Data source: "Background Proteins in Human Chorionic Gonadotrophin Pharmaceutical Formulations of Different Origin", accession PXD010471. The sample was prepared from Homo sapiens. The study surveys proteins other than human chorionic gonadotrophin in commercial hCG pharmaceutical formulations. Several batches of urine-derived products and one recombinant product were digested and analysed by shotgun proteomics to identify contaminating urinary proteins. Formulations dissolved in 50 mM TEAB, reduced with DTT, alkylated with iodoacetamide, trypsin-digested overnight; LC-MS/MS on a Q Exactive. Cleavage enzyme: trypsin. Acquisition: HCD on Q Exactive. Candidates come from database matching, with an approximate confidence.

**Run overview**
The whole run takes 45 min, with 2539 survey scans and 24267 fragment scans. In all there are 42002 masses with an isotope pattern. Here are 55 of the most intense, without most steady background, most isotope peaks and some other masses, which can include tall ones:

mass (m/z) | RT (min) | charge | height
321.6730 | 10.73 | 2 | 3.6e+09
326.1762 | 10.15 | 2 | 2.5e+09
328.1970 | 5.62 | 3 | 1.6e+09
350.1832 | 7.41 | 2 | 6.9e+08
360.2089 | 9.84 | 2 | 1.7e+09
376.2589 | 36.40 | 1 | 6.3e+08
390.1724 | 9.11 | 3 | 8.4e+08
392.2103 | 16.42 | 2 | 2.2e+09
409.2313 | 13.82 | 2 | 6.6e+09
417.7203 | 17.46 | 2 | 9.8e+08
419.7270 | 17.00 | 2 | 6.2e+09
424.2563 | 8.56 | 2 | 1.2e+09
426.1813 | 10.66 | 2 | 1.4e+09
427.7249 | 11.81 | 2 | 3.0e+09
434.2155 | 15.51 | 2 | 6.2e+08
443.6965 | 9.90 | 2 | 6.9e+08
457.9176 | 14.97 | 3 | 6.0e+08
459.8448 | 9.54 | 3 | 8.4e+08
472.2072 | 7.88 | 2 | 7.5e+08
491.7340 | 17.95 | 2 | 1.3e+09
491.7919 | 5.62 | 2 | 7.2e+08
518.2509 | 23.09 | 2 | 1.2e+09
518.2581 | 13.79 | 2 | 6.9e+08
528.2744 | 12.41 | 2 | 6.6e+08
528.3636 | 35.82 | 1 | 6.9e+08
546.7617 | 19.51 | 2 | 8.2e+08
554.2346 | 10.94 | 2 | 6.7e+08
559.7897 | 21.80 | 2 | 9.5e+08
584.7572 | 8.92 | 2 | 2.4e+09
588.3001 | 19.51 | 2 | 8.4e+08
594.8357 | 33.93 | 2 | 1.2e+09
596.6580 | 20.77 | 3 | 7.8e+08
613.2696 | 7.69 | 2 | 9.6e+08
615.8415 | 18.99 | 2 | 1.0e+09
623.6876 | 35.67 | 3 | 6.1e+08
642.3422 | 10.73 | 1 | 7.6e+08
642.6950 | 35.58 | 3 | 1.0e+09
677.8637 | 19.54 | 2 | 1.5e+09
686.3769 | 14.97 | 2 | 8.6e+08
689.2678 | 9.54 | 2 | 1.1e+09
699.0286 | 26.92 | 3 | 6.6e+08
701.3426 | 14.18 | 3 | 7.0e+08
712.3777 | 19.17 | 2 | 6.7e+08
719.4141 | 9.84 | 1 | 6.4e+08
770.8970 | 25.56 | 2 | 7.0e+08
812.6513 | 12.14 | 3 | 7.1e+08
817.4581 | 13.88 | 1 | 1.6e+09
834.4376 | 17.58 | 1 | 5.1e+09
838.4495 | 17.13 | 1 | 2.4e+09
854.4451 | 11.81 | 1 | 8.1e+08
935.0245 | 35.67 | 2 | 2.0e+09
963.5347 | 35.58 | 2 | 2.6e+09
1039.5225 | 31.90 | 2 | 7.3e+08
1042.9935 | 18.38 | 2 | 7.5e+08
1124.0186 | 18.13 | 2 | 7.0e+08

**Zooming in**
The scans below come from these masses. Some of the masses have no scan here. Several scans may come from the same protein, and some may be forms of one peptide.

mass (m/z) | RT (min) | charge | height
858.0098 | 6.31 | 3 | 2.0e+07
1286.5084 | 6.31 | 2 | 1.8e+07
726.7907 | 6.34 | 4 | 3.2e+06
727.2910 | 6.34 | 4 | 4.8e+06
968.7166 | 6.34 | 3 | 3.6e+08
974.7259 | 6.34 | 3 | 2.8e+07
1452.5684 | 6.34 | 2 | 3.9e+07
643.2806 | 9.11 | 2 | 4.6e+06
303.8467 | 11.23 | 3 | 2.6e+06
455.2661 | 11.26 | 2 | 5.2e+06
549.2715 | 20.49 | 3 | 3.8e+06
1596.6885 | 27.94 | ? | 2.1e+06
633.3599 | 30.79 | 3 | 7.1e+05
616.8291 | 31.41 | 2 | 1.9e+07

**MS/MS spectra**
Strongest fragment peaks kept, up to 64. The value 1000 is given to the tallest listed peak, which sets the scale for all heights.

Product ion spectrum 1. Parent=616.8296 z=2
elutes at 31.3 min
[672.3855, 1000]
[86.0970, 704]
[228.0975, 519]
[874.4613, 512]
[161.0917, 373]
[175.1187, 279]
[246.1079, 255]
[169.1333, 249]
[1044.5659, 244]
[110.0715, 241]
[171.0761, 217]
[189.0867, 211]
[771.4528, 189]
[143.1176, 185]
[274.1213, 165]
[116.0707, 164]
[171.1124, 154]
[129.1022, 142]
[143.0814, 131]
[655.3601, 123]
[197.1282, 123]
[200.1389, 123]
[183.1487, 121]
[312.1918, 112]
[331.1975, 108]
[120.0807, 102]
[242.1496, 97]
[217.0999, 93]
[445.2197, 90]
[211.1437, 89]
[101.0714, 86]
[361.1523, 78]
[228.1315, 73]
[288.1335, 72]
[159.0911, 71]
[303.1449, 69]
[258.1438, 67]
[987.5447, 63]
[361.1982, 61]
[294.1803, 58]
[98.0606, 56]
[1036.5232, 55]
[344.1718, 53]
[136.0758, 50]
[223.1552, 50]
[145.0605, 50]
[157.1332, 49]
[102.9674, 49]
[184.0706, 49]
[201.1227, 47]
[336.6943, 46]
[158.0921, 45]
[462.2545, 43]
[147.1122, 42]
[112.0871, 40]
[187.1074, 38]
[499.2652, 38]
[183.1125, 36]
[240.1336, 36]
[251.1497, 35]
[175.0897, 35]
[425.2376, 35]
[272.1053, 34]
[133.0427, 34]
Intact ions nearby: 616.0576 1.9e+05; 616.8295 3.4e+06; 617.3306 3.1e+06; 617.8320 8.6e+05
Top candidate: TSGLCVPLTWR (prob. 0.99)
Ions assigned: 86.0970: Imm-L/I | 112.0871: Imm-R-NH3 | 143.1176: int(GL-CO) | 145.0605: int(SG) | 158.0921: y(1)-NH3 | 159.0911: Imm-W | 161.0917: a(2) | 169.1333: int(VP-CO) | 171.0761: b(2)-H2O | 171.1124: int(GL) | 175.1187: y(1) | 183.1487: int(PL-CO) | 189.0867: b(2) | 197.1282: int(VP) | 211.1437: int(PL) | 217.0999: int(LC) | 228.0975: b(3)-H2O | 240.1336: int(SGL-H2O) | 246.1079: b(3) | 258.1438: int(SGL) | 274.1213: int(GLC) | 288.1335: int(TW) | 294.1803: int(PLT-H2O) | 312.1918: int(PLT) | 336.6943: y(5)++ | 344.1718: y(2)-NH3 | 361.1523: int(SGLC) | 361.1982: y(2) | 445.2197: y(3)-NH3 | 655.3601: y(5)-NH3 | 672.3855: y(5) | 771.4528: y(6) | 874.4613: y(7) | 987.5447: y(8) | 1044.5659: y(9)

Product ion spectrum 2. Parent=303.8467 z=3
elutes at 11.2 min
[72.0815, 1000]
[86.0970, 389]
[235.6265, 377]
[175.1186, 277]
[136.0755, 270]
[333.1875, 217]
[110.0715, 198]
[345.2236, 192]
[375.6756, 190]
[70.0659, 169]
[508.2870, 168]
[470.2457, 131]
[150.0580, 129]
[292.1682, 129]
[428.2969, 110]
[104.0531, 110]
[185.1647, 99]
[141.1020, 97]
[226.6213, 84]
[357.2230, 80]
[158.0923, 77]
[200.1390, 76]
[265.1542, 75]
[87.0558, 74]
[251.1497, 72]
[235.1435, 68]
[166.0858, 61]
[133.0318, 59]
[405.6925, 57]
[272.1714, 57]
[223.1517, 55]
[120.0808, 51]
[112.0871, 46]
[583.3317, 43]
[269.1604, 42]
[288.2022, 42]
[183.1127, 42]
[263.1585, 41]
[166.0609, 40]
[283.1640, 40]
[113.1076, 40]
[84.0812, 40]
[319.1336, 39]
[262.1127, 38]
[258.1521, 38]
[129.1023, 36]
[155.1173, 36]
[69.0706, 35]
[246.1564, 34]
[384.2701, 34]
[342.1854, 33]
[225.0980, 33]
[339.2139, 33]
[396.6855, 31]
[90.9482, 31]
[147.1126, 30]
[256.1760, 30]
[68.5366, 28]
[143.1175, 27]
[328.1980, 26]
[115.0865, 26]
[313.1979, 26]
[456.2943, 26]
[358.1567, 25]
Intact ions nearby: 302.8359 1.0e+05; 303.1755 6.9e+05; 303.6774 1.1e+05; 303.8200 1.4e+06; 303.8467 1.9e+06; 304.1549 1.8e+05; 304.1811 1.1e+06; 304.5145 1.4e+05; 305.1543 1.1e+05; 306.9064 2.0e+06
Top candidate: NLVLHSAR (prob. 0.98)
Ions assigned: 72.0815: Imm-V | 86.0970: Imm-L/I | 87.0558: a(1) | 110.0715: Imm-H | 112.0871: Imm-R-NH3 | 158.0923: y(1)-NH3 | 175.1186: y(1) | 200.1390: a(2) | 225.0980: int(HS) | 226.6213: y(4)-H2O++ | 235.6265: y(4)++ | 246.1564: y(2) | 251.1497: int(LH) | 283.1640: y(5)-H2O++ | 292.1682: y(5)++ | 333.1875: y(3) | 470.2457: y(4) | 583.3317: y(5)

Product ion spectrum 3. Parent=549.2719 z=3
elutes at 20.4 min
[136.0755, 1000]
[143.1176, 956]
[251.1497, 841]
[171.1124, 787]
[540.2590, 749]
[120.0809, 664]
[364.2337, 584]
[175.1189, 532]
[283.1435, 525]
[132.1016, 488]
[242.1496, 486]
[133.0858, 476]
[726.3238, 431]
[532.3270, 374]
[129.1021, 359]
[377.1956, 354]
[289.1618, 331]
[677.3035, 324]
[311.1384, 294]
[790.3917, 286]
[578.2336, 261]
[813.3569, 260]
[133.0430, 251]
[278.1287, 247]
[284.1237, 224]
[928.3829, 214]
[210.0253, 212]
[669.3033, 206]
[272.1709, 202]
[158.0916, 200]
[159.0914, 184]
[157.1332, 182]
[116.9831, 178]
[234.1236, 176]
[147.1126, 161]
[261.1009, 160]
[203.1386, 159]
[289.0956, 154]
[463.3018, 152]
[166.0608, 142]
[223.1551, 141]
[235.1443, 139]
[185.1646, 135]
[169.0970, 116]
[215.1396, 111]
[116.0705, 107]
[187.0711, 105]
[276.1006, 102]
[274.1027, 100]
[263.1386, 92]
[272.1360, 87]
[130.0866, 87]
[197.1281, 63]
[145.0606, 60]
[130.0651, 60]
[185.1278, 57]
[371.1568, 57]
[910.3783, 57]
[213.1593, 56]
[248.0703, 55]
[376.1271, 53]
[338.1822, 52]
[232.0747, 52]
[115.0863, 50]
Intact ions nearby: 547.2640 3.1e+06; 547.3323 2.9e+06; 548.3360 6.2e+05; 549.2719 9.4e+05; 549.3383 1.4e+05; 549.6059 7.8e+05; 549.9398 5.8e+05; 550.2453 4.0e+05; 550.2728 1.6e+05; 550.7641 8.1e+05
Top candidate: LHLVSPADSGEYVCR (prob. 0.99)
Ions assigned: 136.0755: Imm-Y | 158.0916: y(1)-NH3 | 175.1189: y(1) | 223.1551: a(2) | 251.1497: b(2) | 261.1009: y(2)-NH3 | 274.1027: int(ADS) | 278.1287: y(2) | 284.1237: int(PAD) | 364.2337: b(3) | 371.1568: int(SPAD) | 377.1956: y(3) | 463.3018: b(4) | 532.3270: b(5)-H2O | 540.2590: y(4) | 669.3033: y(5) | 726.3238: y(6) | 813.3569: y(7) | 910.3783: y(8)-H2O | 928.3829: y(8)

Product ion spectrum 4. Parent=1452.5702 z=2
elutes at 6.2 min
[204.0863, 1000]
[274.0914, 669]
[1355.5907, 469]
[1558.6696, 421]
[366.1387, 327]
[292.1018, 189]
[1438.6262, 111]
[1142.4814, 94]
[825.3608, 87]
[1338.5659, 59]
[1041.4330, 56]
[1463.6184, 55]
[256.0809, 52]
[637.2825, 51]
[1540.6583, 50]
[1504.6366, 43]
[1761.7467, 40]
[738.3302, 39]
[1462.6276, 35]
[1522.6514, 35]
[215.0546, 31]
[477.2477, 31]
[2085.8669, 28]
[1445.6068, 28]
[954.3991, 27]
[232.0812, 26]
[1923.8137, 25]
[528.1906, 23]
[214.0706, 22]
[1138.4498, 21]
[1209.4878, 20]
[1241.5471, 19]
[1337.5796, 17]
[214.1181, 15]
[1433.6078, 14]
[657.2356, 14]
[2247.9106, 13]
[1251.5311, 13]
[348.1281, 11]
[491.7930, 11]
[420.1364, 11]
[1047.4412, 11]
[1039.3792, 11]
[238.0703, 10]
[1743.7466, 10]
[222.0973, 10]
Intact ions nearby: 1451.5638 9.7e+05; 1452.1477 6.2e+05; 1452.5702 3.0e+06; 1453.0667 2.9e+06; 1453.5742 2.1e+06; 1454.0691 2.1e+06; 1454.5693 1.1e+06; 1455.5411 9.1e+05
Top candidate: N(HexNAc3Hex4NeuAc1)VTSESTC(cam)C(cam)VAK (prob. 0.90)
Ions assigned: 204.0863: HexNAc oxonium | 214.1181: b(2) | 274.0914: NeuAc-H2O oxonium | 292.1018: NeuAc oxonium | 366.1387: HexHexNAc oxonium | 420.1364: int(C(cam)C(cam)V) | 477.2477: y(4) | 528.1906: Hex2HexNAc oxonium | 637.2825: y(5) | 657.2356: HexHexNAcNeuAc oxonium | 738.3302: y(6) | 825.3608: y(7) | 954.3991: y(8) | 1039.3792: b(9) | 1041.4330: y(9) | 1138.4498: b(10) | 1142.4814: y(10) | 1209.4878: b(11) | 1241.5471: y(11) | 1355.5907: Y0 | 1558.6696: Y1 | 1761.7467: Y2 | 1923.8137: Y3 | 2085.8669: Y4 | 2247.9106: Y5

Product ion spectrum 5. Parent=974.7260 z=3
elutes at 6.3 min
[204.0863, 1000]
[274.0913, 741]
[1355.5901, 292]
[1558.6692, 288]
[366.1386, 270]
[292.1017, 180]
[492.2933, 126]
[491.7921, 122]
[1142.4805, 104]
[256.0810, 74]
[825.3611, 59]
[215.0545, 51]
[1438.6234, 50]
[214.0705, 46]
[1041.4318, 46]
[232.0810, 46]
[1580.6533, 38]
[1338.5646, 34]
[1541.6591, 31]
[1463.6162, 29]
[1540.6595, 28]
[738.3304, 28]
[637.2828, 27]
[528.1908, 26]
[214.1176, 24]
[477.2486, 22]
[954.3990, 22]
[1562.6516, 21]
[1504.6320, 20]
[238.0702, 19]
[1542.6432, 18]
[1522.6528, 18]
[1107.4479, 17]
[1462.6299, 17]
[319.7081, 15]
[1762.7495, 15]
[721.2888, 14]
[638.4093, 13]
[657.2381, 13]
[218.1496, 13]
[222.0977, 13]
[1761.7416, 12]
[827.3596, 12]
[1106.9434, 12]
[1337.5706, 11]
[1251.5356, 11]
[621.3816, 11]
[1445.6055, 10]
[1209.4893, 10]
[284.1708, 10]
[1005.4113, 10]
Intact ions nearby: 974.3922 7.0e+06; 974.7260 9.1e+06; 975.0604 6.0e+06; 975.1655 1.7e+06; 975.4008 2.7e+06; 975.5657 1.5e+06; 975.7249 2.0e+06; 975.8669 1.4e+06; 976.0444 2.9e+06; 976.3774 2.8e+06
Top candidate: NVTSESTC(cam)C(cam)VAK plus an N-glycan near 1566 Da; its composition is open, taking the precursor as the M+1 isotope peak (prob. 0.90)
Ions assigned: 204.0863: HexNAc oxonium | 214.1176: b(2) | 218.1496: y(2) | 366.1386: HexHexNAc oxonium | 477.2486: y(4) | 528.1908: Hex2HexNAc oxonium | 637.2828: y(5) | 721.2888: y(6)-NH3 | 738.3304: y(6) | 825.3611: y(7) | 954.3990: y(8) | 1041.4318: y(9) | 1142.4805: y(10) | 1209.4893: b(11) | 1355.5901: Y0 | 1558.6692: Y1 | 1761.7416: Y2 | 1762.7495: Y2 M+1

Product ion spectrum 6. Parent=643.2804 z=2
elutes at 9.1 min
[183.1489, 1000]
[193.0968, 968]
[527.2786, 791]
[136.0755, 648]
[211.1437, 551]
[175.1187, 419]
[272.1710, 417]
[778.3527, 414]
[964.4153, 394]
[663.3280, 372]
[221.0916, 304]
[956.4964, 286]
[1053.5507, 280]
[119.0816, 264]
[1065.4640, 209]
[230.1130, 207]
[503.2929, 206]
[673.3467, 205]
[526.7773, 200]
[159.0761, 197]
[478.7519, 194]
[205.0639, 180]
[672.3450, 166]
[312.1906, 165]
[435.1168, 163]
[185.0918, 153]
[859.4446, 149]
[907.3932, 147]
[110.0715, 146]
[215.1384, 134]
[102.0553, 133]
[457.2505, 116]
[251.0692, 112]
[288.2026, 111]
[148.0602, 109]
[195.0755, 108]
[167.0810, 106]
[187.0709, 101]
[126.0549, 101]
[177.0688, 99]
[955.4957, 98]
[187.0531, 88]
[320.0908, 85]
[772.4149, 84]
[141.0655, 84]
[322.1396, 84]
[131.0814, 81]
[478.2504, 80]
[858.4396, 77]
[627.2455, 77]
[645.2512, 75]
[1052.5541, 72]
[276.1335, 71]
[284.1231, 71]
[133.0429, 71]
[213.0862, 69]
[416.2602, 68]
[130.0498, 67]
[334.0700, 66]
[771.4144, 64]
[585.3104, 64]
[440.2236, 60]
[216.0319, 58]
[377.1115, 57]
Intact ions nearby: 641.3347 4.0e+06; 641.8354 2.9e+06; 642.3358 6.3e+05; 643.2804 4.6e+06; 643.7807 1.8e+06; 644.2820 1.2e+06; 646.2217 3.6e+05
Top candidate: GYTGEDC(cam)SQLR (prob. 0.99)
Ions assigned: 102.0553: Imm-E | 133.0429: Imm-C(cam) | 136.0755: Imm-Y | 175.1187: y(1) | 193.0968: a(2) | 221.0916: b(2) | 288.2026: y(2) | 322.1396: b(3) | 416.2602: y(3) | 503.2929: y(4) | 663.3280: y(5) | 778.3527: y(6) | 907.3932: y(7) | 964.4153: y(8) | 1065.4640: y(9)

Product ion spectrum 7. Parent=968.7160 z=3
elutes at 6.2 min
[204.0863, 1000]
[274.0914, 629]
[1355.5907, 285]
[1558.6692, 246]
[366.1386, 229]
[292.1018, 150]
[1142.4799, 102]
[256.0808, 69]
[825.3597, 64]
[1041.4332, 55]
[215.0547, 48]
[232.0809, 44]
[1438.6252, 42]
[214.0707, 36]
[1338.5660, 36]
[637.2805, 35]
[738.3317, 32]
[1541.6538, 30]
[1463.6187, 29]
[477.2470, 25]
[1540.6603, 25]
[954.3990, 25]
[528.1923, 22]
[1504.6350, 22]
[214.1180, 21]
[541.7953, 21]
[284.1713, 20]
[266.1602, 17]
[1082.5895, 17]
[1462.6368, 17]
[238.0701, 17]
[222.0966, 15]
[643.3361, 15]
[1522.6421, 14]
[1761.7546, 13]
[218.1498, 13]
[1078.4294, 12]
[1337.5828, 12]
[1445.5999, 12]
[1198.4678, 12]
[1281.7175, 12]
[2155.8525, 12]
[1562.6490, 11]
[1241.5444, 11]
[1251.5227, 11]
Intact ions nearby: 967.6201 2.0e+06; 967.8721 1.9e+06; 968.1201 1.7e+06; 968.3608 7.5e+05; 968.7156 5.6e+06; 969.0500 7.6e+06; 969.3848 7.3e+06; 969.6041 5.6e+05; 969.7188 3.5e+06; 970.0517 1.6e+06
Top candidate: N(HexNAc3Hex4NeuAc1)VTSESTC(cam)C(cam)VAK (prob. 0.90)
Ions assigned: 204.0863: HexNAc oxonium | 214.1180: b(2) | 218.1498: y(2) | 274.0914: NeuAc-H2O oxonium | 292.1018: NeuAc oxonium | 366.1386: HexHexNAc oxonium | 477.2470: y(4) | 528.1923: Hex2HexNAc oxonium | 637.2805: y(5) | 738.3317: y(6) | 825.3597: y(7) | 954.3990: y(8) | 1041.4332: y(9) | 1142.4799: y(10) | 1241.5444: y(11) | 1355.5907: Y0 | 1558.6692: Y1 | 1761.7546: Y2

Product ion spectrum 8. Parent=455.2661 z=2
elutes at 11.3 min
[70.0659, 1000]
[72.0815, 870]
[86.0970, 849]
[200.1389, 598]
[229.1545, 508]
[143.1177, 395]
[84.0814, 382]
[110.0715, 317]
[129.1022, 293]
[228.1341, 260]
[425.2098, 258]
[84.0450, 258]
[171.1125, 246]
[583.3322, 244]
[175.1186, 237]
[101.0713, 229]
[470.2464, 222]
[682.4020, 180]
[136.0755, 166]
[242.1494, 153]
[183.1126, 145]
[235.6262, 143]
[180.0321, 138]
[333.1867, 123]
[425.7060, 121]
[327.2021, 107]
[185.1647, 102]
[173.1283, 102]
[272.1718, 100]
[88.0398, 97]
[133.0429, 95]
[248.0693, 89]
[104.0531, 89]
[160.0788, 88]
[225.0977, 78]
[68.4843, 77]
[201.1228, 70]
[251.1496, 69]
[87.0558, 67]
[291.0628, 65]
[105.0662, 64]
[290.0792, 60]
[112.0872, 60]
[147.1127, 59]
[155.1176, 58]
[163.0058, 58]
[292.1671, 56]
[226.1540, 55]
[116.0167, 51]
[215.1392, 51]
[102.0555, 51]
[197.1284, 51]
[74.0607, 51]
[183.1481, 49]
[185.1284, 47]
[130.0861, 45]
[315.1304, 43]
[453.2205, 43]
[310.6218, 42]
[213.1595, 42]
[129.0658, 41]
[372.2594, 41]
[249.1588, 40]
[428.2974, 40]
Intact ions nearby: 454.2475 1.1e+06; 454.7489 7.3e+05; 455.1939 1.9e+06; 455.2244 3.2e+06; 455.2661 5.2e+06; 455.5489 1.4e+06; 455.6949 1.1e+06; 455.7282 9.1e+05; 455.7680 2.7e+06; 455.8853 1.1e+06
The same neutral mass as scan 2, at another charge and at about the same time. Recurring here: scan 2's y(1), y(3), y(4), y(4)++, y(5) and y(5)++.
Top candidate: NLVLHSAR (prob. 0.98)
Ions assigned: 72.0815: Imm-V | 86.0970: Imm-L/I | 87.0558: a(1) | 110.0715: Imm-H | 112.0872: Imm-R-NH3 | 175.1186: y(1) | 200.1389: a(2) | 228.1341: b(2) | 235.6262: y(4)++ | 292.1671: y(5)++ | 327.2021: b(3) | 333.1867: y(3) | 453.2205: y(4)-NH3 | 470.2464: y(4) | 583.3322: y(5) | 682.4020: y(6)

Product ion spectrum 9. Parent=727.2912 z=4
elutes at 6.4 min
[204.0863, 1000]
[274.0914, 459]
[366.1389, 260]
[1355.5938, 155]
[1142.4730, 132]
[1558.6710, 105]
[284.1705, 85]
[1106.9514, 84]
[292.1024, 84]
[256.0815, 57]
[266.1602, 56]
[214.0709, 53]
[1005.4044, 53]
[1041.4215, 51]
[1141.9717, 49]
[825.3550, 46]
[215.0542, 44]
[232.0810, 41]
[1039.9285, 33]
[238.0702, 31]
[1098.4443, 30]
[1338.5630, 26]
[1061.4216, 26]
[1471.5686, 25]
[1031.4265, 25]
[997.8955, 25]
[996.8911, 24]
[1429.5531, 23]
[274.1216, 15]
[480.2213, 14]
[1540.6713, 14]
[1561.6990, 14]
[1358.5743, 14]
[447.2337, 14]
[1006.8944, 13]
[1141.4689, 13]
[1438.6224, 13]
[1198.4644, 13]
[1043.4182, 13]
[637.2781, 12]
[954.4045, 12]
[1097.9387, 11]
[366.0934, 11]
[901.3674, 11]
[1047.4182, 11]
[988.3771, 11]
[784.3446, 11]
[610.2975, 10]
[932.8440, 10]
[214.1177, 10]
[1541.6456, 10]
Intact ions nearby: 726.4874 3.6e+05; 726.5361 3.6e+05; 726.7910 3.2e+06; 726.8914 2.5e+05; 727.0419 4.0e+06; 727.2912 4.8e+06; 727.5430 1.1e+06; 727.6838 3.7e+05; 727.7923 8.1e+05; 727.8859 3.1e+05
Top candidate: N(HexNAc3Hex4NeuAc1)VTSESTC(cam)C(cam)VAK via the M+2 peak (prob. 0.90)
Ions assigned: 204.0863: HexNAc oxonium | 214.1177: b(2) | 274.0914: NeuAc-H2O oxonium | 292.1024: NeuAc oxonium | 366.1389: HexHexNAc oxonium | 637.2781: y(5) | 825.3550: y(7) | 954.4045: y(8) | 1041.4215: y(9) | 1043.4182: Y4++ | 1142.4730: y(10) | 1355.5938: Y0 | 1558.6710: Y1

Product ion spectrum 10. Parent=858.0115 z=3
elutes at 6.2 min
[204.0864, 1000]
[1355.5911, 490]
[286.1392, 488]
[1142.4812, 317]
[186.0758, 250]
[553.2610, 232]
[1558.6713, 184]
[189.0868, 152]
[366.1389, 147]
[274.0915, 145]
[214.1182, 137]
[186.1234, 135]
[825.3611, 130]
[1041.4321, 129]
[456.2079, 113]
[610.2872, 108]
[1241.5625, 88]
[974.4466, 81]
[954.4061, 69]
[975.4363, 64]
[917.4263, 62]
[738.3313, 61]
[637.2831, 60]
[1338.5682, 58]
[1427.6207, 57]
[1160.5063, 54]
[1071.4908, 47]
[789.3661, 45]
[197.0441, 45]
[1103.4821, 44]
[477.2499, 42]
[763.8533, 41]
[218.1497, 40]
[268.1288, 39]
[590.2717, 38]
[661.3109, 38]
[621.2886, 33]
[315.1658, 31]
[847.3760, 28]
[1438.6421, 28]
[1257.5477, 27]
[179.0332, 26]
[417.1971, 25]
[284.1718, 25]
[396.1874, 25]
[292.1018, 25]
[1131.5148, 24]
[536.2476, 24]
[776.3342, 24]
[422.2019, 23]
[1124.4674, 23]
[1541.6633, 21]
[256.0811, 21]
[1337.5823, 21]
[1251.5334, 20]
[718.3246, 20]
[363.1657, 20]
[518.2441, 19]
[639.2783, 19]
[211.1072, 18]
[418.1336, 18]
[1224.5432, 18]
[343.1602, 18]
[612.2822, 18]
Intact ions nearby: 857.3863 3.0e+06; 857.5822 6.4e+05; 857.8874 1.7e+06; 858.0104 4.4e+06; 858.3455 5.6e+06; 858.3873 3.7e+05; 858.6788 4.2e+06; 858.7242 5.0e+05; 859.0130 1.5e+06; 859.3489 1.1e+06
Top candidate: NVTSESTC(cam)C(cam)VAK plus an N-glycan near 1216 Da; its composition is open (prob. 0.90)
Ions assigned: 186.0758: HexNAc-H2O oxonium | 186.1234: a(2) | 189.0868: int(TS) | 204.0864: HexNAc oxonium | 214.1182: b(2) | 218.1497: y(2) | 315.1658: b(3) | 366.1389: HexHexNAc oxonium | 417.1971: int(VTSE) | 477.2499: y(4) | 612.2822: y(11)-H2O++ | 621.2886: y(11)++ | 637.2831: y(5) | 738.3313: y(6) | 825.3611: y(7) | 954.4061: y(8) | 1041.4321: y(9) | 1124.4674: y(10)-H2O | 1142.4812: y(10) | 1224.5432: y(11)-NH3 | 1241.5625: y(11) | 1355.5911: Y0 | 1558.6713: Y1

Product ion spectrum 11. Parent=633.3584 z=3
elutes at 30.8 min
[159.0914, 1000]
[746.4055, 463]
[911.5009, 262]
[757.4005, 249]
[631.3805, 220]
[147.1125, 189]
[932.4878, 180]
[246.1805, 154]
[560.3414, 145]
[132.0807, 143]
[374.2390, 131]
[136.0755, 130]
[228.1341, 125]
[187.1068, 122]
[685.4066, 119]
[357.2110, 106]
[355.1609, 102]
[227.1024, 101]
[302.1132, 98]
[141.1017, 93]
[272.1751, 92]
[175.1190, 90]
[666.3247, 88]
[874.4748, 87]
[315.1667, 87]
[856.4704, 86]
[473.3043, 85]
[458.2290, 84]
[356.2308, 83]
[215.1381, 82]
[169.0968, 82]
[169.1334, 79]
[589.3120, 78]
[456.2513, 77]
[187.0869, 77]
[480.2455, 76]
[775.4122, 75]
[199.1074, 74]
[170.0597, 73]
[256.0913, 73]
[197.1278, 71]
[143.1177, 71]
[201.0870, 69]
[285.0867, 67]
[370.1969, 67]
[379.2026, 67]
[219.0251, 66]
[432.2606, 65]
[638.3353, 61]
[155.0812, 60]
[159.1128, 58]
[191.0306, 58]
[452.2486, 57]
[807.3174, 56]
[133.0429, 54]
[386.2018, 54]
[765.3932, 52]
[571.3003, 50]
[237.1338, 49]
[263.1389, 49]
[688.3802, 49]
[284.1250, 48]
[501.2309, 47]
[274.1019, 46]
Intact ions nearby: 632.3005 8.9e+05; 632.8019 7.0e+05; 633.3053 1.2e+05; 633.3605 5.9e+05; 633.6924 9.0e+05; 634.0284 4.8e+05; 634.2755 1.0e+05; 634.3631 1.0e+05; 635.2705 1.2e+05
Top candidate: VHGPPTVSVLPEGPVWVK (prob. 0.99)
Ions assigned: 147.1125: y(1) | 159.0914: Imm-W | 237.1338: b(2) | 246.1805: y(2) | 284.1250: int(PEG) | 379.2026: b(8)-H2O++ | 432.2606: y(3) | 456.2513: y(8)++ | 480.2455: int(PEGPV) | 571.3003: b(6)-H2O | 589.3120: b(6) | 666.3247: int(PEGPVW) | 685.4066: y(6) | 688.3802: b(7) | 757.4005: b(8)-H2O | 775.4122: b(8) | 856.4704: b(9)-H2O | 874.4748: b(9) | 911.5009: y(8)

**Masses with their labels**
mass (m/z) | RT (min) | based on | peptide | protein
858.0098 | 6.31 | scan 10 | NVTSESTC(cam)C(cam)VAK plus an N-glycan near 1216 Da; its composition is open | CGA
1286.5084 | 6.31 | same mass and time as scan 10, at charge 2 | NVTSESTC(cam)C(cam)VAK, glycosylated (about 1216 Da of glycan, composition uncertain) | CGA
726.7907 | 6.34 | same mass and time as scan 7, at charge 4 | N(HexNAc3Hex4NeuAc1)VTSESTC(cam)C(cam)VAK | CGA
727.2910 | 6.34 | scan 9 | N(HexNAc3Hex4NeuAc1)VTSESTC(cam)C(cam)VAK via the M+2 peak | CGA
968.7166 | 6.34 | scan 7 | N(HexNAc3Hex4NeuAc1)VTSESTC(cam)C(cam)VAK | CGA
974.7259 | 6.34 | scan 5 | NVTSESTC(cam)C(cam)VAK plus an N-glycan near 1566 Da; its composition is open, taking the precursor as the M+1 isotope peak | CGA
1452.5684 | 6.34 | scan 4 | N(HexNAc3Hex4NeuAc1)VTSESTC(cam)C(cam)VAK | CGA
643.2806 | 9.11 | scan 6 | GYTGEDC(cam)SQLR | TNC
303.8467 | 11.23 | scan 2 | NLVLHSAR | HSPG2
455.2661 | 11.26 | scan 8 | NLVLHSAR | HSPG2
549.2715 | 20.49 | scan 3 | LHLVSPADSGEYVCR | HSPG2
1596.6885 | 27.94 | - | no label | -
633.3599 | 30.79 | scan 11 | VHGPPTVSVLPEGPVWVK | HSPG2
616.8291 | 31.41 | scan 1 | TSGLCVPLTWR | CD320

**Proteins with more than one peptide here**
- Scans 2, 3, 8 and 11: 3 peptides of Basement membrane-specific heparan sulfate proteoglycan core protein (HSPG2, P98160). These scans cover residues 2978-2992, 3108-3125 and 4358-4365 of its 4391 residues.